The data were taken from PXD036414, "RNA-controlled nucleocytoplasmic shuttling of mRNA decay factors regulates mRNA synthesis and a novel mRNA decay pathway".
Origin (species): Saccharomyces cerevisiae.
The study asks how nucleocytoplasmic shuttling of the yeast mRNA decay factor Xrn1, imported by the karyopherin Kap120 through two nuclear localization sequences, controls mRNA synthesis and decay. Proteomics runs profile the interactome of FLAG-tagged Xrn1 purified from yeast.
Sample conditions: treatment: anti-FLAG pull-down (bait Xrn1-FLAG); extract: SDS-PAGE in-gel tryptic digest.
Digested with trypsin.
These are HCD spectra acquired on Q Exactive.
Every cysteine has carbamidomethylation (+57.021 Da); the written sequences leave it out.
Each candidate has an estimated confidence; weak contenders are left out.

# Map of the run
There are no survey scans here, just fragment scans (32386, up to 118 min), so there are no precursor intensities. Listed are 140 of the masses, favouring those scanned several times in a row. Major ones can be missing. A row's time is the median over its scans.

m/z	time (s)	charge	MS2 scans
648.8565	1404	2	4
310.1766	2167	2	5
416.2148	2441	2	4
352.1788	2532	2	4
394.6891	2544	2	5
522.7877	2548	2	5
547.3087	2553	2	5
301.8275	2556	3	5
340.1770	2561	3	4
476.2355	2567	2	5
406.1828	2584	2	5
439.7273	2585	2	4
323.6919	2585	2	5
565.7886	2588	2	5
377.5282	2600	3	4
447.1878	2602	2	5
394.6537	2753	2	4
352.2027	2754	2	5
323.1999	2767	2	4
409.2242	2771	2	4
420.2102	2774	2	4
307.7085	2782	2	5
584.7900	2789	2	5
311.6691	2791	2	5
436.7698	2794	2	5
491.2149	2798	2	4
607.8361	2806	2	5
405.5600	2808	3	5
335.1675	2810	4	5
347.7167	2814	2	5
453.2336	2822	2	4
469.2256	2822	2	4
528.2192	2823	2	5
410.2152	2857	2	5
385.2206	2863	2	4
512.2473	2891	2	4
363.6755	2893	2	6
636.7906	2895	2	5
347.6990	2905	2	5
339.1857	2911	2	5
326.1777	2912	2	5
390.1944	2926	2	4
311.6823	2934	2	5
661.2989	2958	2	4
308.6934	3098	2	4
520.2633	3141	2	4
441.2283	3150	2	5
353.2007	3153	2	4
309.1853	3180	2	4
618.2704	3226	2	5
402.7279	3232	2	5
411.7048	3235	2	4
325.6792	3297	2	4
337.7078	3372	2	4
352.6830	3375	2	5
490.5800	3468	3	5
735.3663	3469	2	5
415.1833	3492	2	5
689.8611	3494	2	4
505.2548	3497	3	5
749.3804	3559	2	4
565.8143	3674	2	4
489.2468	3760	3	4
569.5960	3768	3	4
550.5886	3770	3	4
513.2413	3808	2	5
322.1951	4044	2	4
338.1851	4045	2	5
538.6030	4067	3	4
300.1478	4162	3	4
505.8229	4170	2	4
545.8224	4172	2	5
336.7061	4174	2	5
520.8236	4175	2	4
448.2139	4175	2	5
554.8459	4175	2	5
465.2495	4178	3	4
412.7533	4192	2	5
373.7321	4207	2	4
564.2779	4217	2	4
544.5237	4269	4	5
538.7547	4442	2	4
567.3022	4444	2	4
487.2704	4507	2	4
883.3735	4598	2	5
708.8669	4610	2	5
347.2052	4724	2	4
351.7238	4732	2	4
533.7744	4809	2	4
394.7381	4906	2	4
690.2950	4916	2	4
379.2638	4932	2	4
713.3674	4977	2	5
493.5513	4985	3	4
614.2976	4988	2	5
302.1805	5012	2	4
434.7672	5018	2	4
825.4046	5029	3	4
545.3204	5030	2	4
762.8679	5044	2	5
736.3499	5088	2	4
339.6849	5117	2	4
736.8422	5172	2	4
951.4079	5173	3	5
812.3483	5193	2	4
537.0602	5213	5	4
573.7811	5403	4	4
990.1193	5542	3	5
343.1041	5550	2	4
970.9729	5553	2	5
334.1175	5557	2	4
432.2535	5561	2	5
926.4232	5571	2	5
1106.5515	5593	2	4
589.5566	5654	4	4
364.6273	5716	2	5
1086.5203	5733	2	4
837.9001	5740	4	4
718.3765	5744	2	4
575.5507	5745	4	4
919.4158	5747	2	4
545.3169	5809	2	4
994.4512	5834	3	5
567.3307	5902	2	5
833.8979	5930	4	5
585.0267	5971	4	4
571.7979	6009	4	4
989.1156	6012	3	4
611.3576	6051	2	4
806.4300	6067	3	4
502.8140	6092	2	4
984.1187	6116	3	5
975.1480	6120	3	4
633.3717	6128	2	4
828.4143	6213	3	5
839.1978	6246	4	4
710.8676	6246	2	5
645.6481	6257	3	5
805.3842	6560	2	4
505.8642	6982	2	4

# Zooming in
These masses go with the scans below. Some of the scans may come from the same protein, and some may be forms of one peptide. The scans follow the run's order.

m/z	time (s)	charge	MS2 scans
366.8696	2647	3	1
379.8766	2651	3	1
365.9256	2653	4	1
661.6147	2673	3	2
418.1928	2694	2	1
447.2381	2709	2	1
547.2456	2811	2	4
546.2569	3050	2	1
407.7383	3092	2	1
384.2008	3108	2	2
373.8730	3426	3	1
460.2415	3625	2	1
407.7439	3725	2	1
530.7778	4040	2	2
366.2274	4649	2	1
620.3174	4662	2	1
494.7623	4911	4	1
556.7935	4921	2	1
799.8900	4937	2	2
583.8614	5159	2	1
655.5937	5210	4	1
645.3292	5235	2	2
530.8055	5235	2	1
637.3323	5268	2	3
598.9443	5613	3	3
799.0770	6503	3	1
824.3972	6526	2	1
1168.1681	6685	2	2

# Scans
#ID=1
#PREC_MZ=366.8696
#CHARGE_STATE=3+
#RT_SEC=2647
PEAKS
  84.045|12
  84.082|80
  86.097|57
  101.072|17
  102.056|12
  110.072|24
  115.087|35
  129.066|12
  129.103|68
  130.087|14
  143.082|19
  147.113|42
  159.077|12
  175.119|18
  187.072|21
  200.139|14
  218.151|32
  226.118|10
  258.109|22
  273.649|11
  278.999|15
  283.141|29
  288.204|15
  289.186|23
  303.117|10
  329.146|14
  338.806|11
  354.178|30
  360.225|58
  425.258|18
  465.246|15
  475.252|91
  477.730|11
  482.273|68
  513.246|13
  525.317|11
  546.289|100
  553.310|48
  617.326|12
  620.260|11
Candidate sequences:
- KAPAGGAADAAAK, 99%
Ion assignments: 147.113 (y1) | 218.151 (y2) | 289.186 (y3) | 360.225 (y4) | 475.252 (y5) | 546.289 (y6) | 273.649 (y6++) | 617.326 (y7) | 200.139 (b2) | 482.273 (b6) | 553.310 (b7) | 129.103 (y1-H2O) | 130.087 (y1-NH3) | 465.246 (b6-NH3) | 525.317 (a7) | 101.072 (internal AG-CO) | 115.087 (internal AA-CO) | 129.066 (internal AG) | 143.082 (internal AA) | 159.077 (internal AD-CO) | 187.072 (internal AD) | 226.118 (internal PAG) | 258.109 (internal AAD) | 283.141 (internal PAGG) | 329.146 (internal AADA) | 354.178 (internal PAGGA) | 84.082 (Imm-K-NH3)

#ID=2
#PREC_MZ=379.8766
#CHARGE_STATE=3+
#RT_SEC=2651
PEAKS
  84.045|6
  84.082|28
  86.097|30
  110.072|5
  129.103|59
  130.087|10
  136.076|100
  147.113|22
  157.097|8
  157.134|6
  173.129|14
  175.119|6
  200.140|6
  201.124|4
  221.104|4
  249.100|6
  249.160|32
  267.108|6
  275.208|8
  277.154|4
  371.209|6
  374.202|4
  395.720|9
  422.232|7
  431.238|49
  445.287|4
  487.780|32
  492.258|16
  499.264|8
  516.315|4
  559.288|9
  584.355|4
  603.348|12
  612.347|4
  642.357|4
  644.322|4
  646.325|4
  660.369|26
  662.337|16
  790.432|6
Candidate sequences:
- YLAKEEEKK, 99%
Ion assignments: 147.113 (y1) | 275.208 (y2) | 662.337 (y5) | 790.432 (y6) | 395.720 (y6++) | 431.238 (y7++) | 487.780 (y8++) | 277.154 (b2) | 129.103 (y1-H2O) | 130.087 (y1-NH3) | 644.322 (y5-H2O) | 422.232 (y7-H2O++) | 249.160 (a2) | 374.202 (prec-NH3+++) | 200.140 (internal AK) | 84.045 (Imm-E-H2O) | 84.082 (Imm-K-NH3) | 86.097 (Imm-L/I) | 136.076 (Imm-Y)

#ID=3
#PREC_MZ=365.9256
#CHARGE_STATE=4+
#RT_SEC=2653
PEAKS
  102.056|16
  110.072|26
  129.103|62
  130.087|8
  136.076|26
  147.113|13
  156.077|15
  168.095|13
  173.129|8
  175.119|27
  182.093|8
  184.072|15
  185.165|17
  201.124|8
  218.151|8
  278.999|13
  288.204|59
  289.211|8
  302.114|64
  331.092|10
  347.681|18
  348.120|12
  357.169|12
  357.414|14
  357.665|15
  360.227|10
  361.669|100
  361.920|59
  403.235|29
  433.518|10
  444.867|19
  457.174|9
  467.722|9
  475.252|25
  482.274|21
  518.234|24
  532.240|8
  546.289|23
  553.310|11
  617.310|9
Candidate sequences:
- KNHEEEM[Dioxidation]KDLR, 80%
Ion assignments: 175.119 (y1) | 288.204 (y2) | 403.235 (y3) | 347.681 (y5++) | 444.867 (y10+++) | 467.722 (y7-H2O++) | 532.240 (y8-H2O++) | 182.093 (b3-NH3++) | 457.174 (b7-NH3++) | 361.669 (prec-NH3++++) | 102.056 (Imm-E) | 110.072 (Imm-H) | 361.920 (prec-NH3++++ M+1)

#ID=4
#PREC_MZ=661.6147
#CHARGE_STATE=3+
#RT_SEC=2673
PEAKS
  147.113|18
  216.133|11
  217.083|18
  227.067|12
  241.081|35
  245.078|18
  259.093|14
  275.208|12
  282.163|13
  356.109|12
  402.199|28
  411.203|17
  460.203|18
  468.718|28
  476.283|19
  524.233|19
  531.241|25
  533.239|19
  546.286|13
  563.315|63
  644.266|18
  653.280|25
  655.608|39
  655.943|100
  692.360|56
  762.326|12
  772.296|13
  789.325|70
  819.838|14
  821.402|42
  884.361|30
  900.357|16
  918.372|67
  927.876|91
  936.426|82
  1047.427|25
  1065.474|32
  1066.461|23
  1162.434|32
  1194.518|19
Candidate sequences:
- KSEDAEEEEDEESSNKK, 99%
Ion assignments: 147.113 (y1) | 275.208 (y2) | 476.283 (y4) | 563.315 (y5) | 282.163 (y5++) | 692.360 (y6) | 821.402 (y7) | 411.203 (y7++) | 936.426 (y8) | 468.718 (y8++) | 1065.474 (y9) | 533.239 (y9++) | 1194.518 (y10) | 762.326 (y13++) | 819.838 (y14++) | 884.361 (y15++) | 927.876 (y16++) | 216.133 (b2) | 460.203 (b4) | 531.241 (b5) | 789.325 (b7) | 918.372 (b8) | 1047.427 (b9) | 1162.434 (b10) | 546.286 (y5-NH3) | 402.199 (y7-H2O++) | 524.233 (y9-H2O++) | 653.280 (y11-H2O++) | 772.296 (b7-NH3) | 900.357 (b8-H2O) | 655.608 (prec-H2O+++) | 655.943 (prec-NH3+++) | 217.083 (internal SE) | 227.067 (internal ED-H2O) | 241.081 (internal EE-H2O) | 245.078 (internal ED) | 259.093 (internal EE)

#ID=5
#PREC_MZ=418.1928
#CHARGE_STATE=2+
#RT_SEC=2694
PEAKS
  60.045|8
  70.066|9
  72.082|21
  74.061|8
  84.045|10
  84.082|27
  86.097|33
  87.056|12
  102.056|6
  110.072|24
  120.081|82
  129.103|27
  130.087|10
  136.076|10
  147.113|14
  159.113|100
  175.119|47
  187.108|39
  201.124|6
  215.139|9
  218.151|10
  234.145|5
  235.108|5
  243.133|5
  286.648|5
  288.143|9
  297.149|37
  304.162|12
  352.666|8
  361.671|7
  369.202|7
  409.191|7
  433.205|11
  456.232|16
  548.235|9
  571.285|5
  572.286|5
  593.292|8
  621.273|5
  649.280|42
Candidate sequences:
- SVTDEER, 99%
Ion assignments: 175.119 (y1) | 304.162 (y2) | 433.205 (y3) | 548.235 (y4) | 649.280 (y5) | 187.108 (b2) | 60.045 (a1) | 159.113 (a2) | 409.191 (prec-H2O++) | 201.124 (internal VT) | 72.082 (Imm-V) | 74.061 (Imm-T) | 84.045 (Imm-E-H2O) | 102.056 (Imm-E)

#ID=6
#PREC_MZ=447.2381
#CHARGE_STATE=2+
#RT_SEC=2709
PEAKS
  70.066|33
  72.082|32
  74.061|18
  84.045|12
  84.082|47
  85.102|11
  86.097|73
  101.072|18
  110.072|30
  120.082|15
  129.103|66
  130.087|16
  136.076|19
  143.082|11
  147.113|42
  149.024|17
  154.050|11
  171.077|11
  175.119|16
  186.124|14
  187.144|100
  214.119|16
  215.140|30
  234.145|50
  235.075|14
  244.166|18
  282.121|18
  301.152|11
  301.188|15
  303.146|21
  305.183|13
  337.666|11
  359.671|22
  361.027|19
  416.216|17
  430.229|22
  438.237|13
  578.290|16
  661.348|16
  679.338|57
Candidate sequences:
- TLTNTSTR, 98%
Ion assignments: 175.119 (y1) | 578.290 (y5) | 679.338 (y6) | 215.140 (b2) | 430.229 (b4) | 74.061 (a1) | 187.144 (a2) | 438.237 (prec-H2O++) | 86.097 (Imm-L/I)

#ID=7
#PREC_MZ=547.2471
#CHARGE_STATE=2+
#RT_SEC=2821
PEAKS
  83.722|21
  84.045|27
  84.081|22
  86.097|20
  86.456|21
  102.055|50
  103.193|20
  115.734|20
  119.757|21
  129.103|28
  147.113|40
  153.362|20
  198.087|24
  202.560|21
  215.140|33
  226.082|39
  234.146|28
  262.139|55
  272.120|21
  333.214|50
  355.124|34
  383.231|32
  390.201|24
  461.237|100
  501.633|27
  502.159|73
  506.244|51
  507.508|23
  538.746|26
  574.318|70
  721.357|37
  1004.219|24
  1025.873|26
Candidate sequences:
- ENEM[Oxidation]LAQDK, 99%
Ion assignments: 147.113 (y1) | 262.139 (y2) | 390.201 (y3) | 461.237 (y4) | 574.318 (y5) | 721.357 (y6) | 129.103 (y1-H2O) | 226.082 (b2-H2O) | 355.124 (b3-H2O) | 502.159 (b4-H2O) | 102.055 (a1) | 84.045 (Imm-E-H2O) | 84.081 (Imm-K-NH3) | 86.097 (Imm-L/I)

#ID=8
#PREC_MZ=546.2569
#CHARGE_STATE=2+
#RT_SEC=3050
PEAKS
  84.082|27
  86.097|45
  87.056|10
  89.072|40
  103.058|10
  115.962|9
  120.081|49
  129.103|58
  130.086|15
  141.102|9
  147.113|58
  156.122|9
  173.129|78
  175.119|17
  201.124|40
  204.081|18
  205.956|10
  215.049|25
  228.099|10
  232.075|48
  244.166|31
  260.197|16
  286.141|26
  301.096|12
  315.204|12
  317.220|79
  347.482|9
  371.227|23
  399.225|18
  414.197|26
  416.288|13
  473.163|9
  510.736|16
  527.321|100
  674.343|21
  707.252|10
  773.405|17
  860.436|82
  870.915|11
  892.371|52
Candidate sequences:
- ACSVEETAPK, 99%
Ion assignments: 147.113 (y1) | 244.166 (y2) | 315.204 (y3) | 674.343 (y6) | 773.405 (y7) | 860.436 (y8) | 510.736 (y9++) | 232.075 (b2) | 129.103 (y1-H2O) | 130.086 (y1-NH3) | 399.225 (y4-NH3) | 301.096 (b3-H2O) | 204.081 (a2) | 84.082 (Imm-K-NH3)

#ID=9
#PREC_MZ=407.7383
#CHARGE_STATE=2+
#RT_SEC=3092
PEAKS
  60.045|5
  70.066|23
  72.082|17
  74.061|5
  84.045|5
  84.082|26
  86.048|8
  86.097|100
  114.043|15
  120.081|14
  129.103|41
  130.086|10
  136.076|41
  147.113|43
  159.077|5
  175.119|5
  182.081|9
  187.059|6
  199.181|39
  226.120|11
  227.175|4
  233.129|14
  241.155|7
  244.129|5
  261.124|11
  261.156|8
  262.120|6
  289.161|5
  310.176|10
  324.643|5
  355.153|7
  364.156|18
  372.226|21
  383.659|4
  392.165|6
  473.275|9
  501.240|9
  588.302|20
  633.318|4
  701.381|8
Candidate sequences:
- IIDTPQK, 99%
Ion assignments: 147.113 (y1) | 372.226 (y3) | 473.275 (y4) | 588.302 (y5) | 701.381 (y6) | 227.175 (b2) | 129.103 (y1-H2O) | 130.086 (y1-NH3) | 199.181 (a2) | 226.120 (internal PQ) | 70.066 (Imm-P) | 74.061 (Imm-T) | 84.045 (Imm-Q-NH3) | 84.082 (Imm-K-NH3) | 86.097 (Imm-L/I)

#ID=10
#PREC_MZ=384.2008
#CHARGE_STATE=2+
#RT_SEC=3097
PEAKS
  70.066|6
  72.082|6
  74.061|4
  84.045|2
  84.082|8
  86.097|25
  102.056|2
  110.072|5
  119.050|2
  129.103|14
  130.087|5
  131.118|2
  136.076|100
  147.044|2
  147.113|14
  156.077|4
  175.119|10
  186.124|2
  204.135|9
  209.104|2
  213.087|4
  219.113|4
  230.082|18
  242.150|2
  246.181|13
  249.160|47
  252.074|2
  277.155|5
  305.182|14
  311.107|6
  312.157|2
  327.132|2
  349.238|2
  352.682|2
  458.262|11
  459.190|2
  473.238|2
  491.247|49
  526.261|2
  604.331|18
Candidate sequences:
- YLGETGK, 99%
Ion assignments: 147.113 (y1) | 204.135 (y2) | 305.182 (y3) | 491.247 (y5) | 604.331 (y6) | 277.155 (b2) | 129.103 (y1-H2O) | 130.087 (y1-NH3) | 186.124 (y2-H2O) | 209.104 (y4-NH3++) | 473.238 (y5-H2O) | 249.160 (a2) | 74.061 (Imm-T) | 84.045 (Imm-E-H2O) | 84.082 (Imm-K-NH3) | 86.097 (Imm-L/I) | 102.056 (Imm-E) | 136.076 (Imm-Y)

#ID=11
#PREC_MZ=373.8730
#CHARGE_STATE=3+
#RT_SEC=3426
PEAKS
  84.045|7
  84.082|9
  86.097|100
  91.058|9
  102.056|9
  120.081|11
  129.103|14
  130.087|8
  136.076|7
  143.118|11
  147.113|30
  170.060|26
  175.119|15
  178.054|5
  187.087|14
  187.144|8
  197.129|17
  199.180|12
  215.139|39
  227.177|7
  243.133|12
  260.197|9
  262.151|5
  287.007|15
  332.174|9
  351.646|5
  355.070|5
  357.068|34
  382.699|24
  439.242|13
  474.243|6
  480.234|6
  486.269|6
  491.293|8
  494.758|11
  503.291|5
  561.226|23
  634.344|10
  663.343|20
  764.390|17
Candidate sequences:
- LELTGDTSKR, 99%
Ion assignments: 175.119 (y1) | 491.293 (y4) | 663.343 (y6) | 332.174 (y6++) | 764.390 (y7) | 382.699 (y7++) | 439.242 (y8++) | 243.133 (b2) | 494.758 (y9-H2O++) | 215.139 (a2) | 84.045 (Imm-E-H2O) | 84.082 (Imm-K-NH3) | 86.097 (Imm-L/I) | 102.056 (Imm-E)

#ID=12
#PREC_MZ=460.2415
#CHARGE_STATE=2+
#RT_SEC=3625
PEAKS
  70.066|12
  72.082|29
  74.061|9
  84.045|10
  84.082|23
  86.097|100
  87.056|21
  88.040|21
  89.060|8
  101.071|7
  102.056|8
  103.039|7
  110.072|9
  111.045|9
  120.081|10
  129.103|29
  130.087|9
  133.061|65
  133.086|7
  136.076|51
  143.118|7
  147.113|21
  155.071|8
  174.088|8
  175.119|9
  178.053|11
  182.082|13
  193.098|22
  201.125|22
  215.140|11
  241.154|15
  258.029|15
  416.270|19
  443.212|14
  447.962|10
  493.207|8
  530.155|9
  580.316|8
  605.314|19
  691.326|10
Candidate sequences:
- NSISEIEK, 90%
Ion assignments: 147.113 (y1) | 605.314 (y5) | 129.103 (y1-H2O) | 130.087 (y1-NH3) | 87.056 (a1) | 174.088 (a2) | 84.045 (Imm-E-H2O) | 84.082 (Imm-K-NH3) | 86.097 (Imm-L/I) | 102.056 (Imm-E)

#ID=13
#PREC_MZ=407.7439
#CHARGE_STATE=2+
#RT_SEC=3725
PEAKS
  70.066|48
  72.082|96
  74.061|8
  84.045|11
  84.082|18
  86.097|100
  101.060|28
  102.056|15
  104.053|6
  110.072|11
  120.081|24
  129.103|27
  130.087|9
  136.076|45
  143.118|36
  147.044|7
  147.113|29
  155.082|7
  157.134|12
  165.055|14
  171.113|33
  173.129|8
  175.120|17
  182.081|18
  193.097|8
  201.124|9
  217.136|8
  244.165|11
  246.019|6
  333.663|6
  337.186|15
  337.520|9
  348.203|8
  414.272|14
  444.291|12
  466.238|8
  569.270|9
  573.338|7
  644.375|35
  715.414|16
Candidate sequences:
- VAAEVLGR, 99%
Ion assignments: 175.120 (y1) | 444.291 (y4) | 573.338 (y5) | 644.375 (y6) | 715.414 (y7) | 171.113 (b2) | 143.118 (a2) | 72.082 (Imm-V) | 84.045 (Imm-E-H2O) | 86.097 (Imm-L/I) | 102.056 (Imm-E)

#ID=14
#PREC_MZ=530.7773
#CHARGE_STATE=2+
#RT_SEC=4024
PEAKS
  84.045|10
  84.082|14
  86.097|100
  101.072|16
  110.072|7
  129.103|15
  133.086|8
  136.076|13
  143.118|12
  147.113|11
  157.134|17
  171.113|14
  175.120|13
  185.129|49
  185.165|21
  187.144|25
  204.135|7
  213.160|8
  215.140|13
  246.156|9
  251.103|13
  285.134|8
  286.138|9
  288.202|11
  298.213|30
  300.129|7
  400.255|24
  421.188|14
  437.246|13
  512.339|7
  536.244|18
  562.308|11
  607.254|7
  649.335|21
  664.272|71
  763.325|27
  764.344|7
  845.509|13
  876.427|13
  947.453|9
Candidate sequences:
- IALVGAN[Deamidated]GCGK, 98%
Ion assignments: 147.113 (y1) | 204.135 (y2) | 421.188 (y4) | 607.254 (y6) | 664.272 (y7) | 876.427 (y9) | 185.129 (b2) | 298.213 (b3) | 129.103 (y1-H2O) | 157.134 (a2) | 185.165 (internal LV-CO) | 213.160 (internal LV) | 84.082 (Imm-K-NH3) | 86.097 (Imm-L/I)

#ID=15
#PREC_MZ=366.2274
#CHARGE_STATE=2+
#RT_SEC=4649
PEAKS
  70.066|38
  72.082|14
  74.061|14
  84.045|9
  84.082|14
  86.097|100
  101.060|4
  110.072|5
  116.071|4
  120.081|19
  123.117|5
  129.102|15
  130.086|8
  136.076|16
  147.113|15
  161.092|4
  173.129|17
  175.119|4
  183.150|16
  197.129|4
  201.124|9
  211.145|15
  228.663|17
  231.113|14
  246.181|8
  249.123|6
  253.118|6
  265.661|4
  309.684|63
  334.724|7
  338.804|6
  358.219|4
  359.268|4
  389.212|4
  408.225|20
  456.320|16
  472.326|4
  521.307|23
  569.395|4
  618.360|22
Candidate sequences:
- LPIGGFK, 95%
Ion assignments: 147.113 (y1) | 408.225 (y4) | 521.307 (y5) | 618.360 (y6) | 309.684 (y6++) | 211.145 (b2) | 129.102 (y1-H2O) | 130.086 (y1-NH3) | 183.150 (a2) | 70.066 (Imm-P) | 84.082 (Imm-K-NH3) | 86.097 (Imm-L/I) | 120.081 (Imm-F)

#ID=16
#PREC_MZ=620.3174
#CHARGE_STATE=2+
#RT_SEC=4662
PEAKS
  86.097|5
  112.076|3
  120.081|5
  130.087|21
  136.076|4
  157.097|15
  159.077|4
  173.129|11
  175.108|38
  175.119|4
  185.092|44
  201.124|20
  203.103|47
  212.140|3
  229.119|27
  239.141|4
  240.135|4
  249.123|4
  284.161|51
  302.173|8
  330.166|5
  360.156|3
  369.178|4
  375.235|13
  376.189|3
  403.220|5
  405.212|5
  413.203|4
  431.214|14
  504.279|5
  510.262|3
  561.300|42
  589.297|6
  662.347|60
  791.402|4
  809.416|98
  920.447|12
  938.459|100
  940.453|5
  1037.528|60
Candidate sequences:
- TTVEFTGESLR, 99%
Ion assignments: 175.119 (y1) | 375.235 (y3) | 504.279 (y4) | 561.300 (y5) | 662.347 (y6) | 809.416 (y7) | 405.212 (y7++) | 938.459 (y8) | 1037.528 (y9) | 203.103 (b2) | 302.173 (b3) | 431.214 (b4) | 791.402 (y7-H2O) | 920.447 (y8-H2O) | 510.262 (y9-H2O++) | 185.092 (b2-H2O) | 284.161 (b3-H2O) | 413.203 (b4-H2O) | 175.108 (a2) | 403.220 (a4) | 159.077 (internal TG) | 173.129 (internal TV-CO) | 201.124 (internal TV) | 229.119 (internal VE) | 249.123 (internal FT) | 330.166 (internal TVE) | 376.189 (internal VEF) | 86.097 (Imm-L/I) | 120.081 (Imm-F)

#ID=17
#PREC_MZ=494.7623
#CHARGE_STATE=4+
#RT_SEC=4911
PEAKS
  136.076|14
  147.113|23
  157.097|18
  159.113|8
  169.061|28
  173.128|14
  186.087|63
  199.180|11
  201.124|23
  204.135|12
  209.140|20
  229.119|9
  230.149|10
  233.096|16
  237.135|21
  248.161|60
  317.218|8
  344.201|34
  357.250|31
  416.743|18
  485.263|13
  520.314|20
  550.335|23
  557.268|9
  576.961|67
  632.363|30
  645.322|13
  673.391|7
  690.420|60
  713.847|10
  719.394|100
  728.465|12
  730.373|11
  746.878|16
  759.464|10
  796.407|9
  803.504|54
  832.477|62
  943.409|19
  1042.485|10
Candidate sequences:
- HVSILHVEQELRGDDTK, 90%
Ion assignments: 147.113 (y1) | 248.161 (y2) | 645.322 (y11++) | 713.847 (y12++) | 237.135 (b2) | 550.335 (b5) | 344.201 (b6++) | 576.961 (b15+++) | 230.149 (y2-H2O) | 209.140 (a2)
Probable second peptide in the scan: GVISSDILGK (2+), giving 157.097 (b2) | 204.135 (y2) | 317.218 (y3) | 632.363 (y6) | 719.394 (y7) | 832.477 (y8)

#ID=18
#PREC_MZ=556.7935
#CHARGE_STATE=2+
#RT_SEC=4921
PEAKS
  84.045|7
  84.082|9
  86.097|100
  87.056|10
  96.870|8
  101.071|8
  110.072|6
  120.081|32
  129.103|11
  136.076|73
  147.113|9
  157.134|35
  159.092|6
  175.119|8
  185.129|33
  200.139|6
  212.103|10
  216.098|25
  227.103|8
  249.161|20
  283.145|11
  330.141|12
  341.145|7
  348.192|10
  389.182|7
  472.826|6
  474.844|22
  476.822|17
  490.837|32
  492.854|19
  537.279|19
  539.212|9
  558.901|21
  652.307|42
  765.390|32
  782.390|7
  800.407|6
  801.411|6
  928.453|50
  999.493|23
Candidate sequences:
- IAYIDNTFR, 99%
Ion assignments: 175.119 (y1) | 537.279 (y4) | 652.307 (y5) | 765.390 (y6) | 928.453 (y7) | 999.493 (y8) | 185.129 (b2) | 348.192 (b3) | 157.134 (a2) | 216.098 (internal NT) | 86.097 (Imm-L/I) | 87.056 (Imm-N) | 120.081 (Imm-F) | 136.076 (Imm-Y)

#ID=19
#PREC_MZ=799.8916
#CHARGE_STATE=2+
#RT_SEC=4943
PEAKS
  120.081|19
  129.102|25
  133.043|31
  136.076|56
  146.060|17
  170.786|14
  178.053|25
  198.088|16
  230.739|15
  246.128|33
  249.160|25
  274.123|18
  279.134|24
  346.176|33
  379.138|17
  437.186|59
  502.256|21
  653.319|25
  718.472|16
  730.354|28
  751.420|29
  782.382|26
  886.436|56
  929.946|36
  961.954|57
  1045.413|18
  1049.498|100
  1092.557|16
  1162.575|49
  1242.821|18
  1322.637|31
Candidate sequences:
- IYCIYGVNNPTER, 99%
Ion assignments: 502.256 (y4) | 730.354 (y6) | 886.436 (y8) | 1049.498 (y9) | 1162.575 (y10) | 1322.637 (y11) | 437.186 (b3) | 249.160 (a2) | 246.128 (internal CI-CO) | 274.123 (internal CI) | 133.043 (Imm-C(cam)) | 136.076 (Imm-Y)

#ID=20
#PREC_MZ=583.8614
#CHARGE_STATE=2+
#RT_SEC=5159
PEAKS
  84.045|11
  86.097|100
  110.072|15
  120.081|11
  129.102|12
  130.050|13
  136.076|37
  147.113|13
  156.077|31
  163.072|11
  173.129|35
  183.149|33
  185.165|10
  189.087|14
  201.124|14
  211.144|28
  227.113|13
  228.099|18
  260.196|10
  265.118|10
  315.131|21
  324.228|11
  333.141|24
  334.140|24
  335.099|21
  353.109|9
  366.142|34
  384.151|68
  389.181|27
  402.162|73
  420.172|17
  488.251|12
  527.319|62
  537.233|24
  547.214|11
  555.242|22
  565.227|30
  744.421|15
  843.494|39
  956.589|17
Candidate sequences:
- IPIVQDQLIK, 99%
Ion assignments: 147.113 (y1) | 260.196 (y2) | 744.421 (y6) | 843.494 (y7) | 527.319 (y9++) | 211.144 (b2) | 324.228 (b3) | 129.102 (y1-H2O) | 183.149 (a2) | 84.045 (Imm-Q-NH3) | 86.097 (Imm-L/I)

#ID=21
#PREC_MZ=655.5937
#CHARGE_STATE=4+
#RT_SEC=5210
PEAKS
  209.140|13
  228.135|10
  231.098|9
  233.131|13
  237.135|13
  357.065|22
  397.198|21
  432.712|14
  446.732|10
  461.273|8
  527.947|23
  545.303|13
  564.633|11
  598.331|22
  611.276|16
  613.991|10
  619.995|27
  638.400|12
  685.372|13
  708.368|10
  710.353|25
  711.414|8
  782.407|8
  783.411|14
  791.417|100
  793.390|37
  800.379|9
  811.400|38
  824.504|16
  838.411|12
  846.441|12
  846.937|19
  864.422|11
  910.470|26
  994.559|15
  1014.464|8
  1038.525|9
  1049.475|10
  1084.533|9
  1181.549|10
Candidate sequences:
- KGDYFVTVQPDSGNTSVLIHQVSK, 90%
Ion assignments: 461.273 (y4) | 598.331 (y5) | 711.414 (y6) | 824.504 (y7) | 685.372 (y13++) | 791.417 (y15++) | 527.947 (y15+++) | 710.353 (b6) | 811.400 (b7) | 910.470 (b8) | 1038.525 (b9) | 782.407 (y15-H2O++) | 846.441 (y16-H2O++) | 846.937 (y16-NH3++) | 793.390 (b7-H2O) | 397.198 (b7-H2O++) | 446.732 (b8-H2O++) | 228.135 (internal VQ)

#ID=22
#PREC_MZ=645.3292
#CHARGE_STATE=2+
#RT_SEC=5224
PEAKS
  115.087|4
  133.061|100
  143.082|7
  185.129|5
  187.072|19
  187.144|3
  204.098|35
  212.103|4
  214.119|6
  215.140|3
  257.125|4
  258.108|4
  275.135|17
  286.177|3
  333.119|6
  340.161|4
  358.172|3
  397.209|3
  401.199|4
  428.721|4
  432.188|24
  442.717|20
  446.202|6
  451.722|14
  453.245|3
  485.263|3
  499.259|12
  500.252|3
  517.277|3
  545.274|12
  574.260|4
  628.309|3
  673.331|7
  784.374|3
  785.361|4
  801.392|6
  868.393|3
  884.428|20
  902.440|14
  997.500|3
Candidate sequences:
- [Acetyl]-M[Oxidation]NKIQQINDK, 90%
Ion assignments: 432.188 (b3) | 545.274 (b4) | 673.331 (b5) | 801.392 (b6) | 401.199 (b6++) | 358.172 (y3-H2O) | 517.277 (a4)

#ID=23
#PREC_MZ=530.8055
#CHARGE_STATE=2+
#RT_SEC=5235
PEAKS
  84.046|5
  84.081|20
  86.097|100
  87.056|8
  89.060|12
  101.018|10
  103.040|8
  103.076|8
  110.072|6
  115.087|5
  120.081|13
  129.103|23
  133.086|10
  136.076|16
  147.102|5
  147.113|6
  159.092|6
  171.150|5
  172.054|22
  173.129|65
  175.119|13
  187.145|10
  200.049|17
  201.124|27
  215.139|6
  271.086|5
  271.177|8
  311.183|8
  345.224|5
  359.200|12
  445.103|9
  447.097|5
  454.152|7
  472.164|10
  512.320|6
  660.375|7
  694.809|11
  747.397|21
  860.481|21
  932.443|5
Candidate sequences:
- SILSNLANTK, 90%
Ion assignments: 147.113 (y1) | 660.375 (y6) | 747.397 (y7) | 860.481 (y8) | 201.124 (b2) | 129.103 (y1-H2O) | 173.129 (a2) | 84.081 (Imm-K-NH3) | 86.097 (Imm-L/I) | 87.056 (Imm-N)

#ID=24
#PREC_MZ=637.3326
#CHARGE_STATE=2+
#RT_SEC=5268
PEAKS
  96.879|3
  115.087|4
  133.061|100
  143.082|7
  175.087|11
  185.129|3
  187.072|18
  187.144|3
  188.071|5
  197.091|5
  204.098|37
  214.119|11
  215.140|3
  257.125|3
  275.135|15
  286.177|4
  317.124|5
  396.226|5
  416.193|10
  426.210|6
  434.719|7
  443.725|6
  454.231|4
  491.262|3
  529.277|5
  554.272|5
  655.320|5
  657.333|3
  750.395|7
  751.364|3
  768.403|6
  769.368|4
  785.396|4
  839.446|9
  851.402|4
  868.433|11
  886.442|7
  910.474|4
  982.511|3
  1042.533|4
Against scan 22, this peptide measures about 15.99 Da lighter. Shifted by that mass: scan 22's b3 to 416.193, b4 to 529.277, b5 to 657.333, b6 to 785.396.
Candidate sequences:
- [Acetyl]-MNKIQQINDK, 90%
Ion assignments: 416.193 (b3) | 529.277 (b4) | 657.333 (b5) | 785.396 (b6)

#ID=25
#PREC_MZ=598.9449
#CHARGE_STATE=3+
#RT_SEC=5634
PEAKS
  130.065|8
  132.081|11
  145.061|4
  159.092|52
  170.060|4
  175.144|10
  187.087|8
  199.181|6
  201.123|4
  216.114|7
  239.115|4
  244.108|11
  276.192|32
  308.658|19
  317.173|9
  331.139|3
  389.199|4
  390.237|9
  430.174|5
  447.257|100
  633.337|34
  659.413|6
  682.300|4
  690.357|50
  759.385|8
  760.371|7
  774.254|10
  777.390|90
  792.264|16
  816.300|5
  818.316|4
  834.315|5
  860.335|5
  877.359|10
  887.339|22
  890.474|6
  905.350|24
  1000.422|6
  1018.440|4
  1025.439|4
Candidate sequences: no peptide assigned

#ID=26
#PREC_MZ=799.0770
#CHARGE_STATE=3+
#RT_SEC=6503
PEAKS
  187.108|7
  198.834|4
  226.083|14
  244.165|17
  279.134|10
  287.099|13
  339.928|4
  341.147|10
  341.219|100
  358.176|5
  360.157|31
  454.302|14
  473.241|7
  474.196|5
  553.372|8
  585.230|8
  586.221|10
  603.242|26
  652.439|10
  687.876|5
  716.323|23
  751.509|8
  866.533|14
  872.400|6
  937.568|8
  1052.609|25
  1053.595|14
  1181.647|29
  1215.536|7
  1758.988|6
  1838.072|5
Candidate sequences:
- [Acetyl]-SNPFDLLGNDVEDADVVVLPPK, 99%
Ion assignments: 244.165 (y2) | 341.219 (y3) | 454.302 (y4) | 553.372 (y5) | 652.439 (y6) | 751.509 (y7) | 866.533 (y8) | 937.568 (y9) | 1052.609 (y10) | 1181.647 (y11) | 341.147 (b3) | 603.242 (b5) | 716.323 (b6) | 226.083 (b2-H2O) | 585.230 (b5-H2O) | 586.221 (b5-NH3) | 287.099 (internal GND) | 360.157 (internal PFD) | 473.241 (internal PFDL) | 474.196 (internal NPFD)

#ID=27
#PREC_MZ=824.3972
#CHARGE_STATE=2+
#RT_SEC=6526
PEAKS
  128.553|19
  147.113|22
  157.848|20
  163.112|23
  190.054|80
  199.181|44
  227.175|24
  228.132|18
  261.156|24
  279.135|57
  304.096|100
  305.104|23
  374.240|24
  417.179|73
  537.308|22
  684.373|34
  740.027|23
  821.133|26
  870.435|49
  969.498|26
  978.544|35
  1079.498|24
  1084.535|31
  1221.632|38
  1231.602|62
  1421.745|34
Candidate sequences:
- [Acetyl]-M[Oxidation]NLFDVADFYINK, 90%
Ion assignments: 147.113 (y1) | 261.156 (y2) | 374.240 (y3) | 537.308 (y4) | 684.373 (y5) | 870.435 (y7) | 969.498 (y8) | 1084.535 (y9) | 1231.602 (y10) | 190.054 (b1) | 304.096 (b2) | 417.179 (b3)

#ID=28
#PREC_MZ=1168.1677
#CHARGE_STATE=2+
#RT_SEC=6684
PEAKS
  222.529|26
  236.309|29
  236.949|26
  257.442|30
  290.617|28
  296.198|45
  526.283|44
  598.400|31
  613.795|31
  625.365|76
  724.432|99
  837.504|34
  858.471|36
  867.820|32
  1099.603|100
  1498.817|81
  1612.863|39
Candidate sequences:
- [Acetyl]-SLSPVVVIGTGLAGLAAANELVNK, 90%
Ion assignments: 858.471 (y8) | 1099.603 (y11) | 1498.817 (y16) | 526.283 (b5) | 625.365 (b6) | 724.432 (b7) | 837.504 (b8) | 296.198 (internal PVV)

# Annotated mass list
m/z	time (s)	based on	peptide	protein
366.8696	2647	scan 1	KAPAGGAADAAAK	ARC1
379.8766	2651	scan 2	YLAKEEEKK	SSE1
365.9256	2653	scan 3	KNHEEEM[Dioxidation]KDLR (uncertain)	KRT10 of Homo sapiens (or a close relative), a contaminant, if the peptide is right
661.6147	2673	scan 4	KSEDAEEEEDEESSNKK	NSR1
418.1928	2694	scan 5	SVTDEER	SEC26
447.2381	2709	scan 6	TLTNTSTR	FAA3
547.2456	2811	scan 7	ENEM[Oxidation]LAQDK	SSE1
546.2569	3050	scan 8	ACSVEETAPK	SLA2
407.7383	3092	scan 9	IIDTPQK	SEC26
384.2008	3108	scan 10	YLGETGK	SSE1
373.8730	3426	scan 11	LELTGDTSKR	GCN20
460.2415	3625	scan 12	NSISEIEK	LHS1
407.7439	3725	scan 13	VAAEVLGR	RTT103
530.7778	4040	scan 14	IALVGAN[Deamidated]GCGK	GCN20
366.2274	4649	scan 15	LPIGGFK	UFD4
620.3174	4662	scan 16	TTVEFTGESLR	VMA2
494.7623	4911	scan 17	HVSILHVEQELRGDDTK	GCN20
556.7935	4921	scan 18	IAYIDNTFR	SEC18
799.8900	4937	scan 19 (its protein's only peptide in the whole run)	IYCIYGVNNPTER	LRO1 (rests on one peptide)
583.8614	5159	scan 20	IPIVQDQLIK	LHS1
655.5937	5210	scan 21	KGDYFVTVQPDSGNTSVLIHQVSK	ERB1
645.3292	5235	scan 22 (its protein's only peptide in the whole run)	[Acetyl]-M[Oxidation]NKIQQINDK	IST3 (rests on one peptide)
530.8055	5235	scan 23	SILSNLANTK	NRP1
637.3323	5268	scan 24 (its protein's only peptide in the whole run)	[Acetyl]-MNKIQQINDK	IST3 (rests on one peptide)
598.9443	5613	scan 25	unlabelled	-
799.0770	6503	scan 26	[Acetyl]-SNPFDLLGNDVEDADVVVLPPK	STM1
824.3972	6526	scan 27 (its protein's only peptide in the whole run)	[Acetyl]-M[Oxidation]NLFDVADFYINK	VPS45 (rests on one peptide)
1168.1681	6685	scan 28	[Acetyl]-SLSPVVVIGTGLAGLAAANELVNK	FRD1

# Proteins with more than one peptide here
- Scans 2, 7 and 10: 3 peptides of Heat shock protein homolog SSE1 (SSE1, P32589). These scans cover residues 48-54, 554-562 and 642-650 of its 693 residues.
- Scans 5 and 9: 2 peptides of Coatomer subunit beta (SEC26, P41810). These scans cover residues 540-546 and 785-791 of its 973 residues.
- Scans 11, 14 and 17: 3 peptides of Protein GCN20 (GCN20, P43535). These scans cover residues 88-97, 255-271 and 561-571 of its 752 residues.
- Scans 12 and 20: 2 peptides of Heat shock protein 70 homolog LHS1 (LHS1, P36016). These scans cover residues 396-405 and 759-766 of its 881 residues.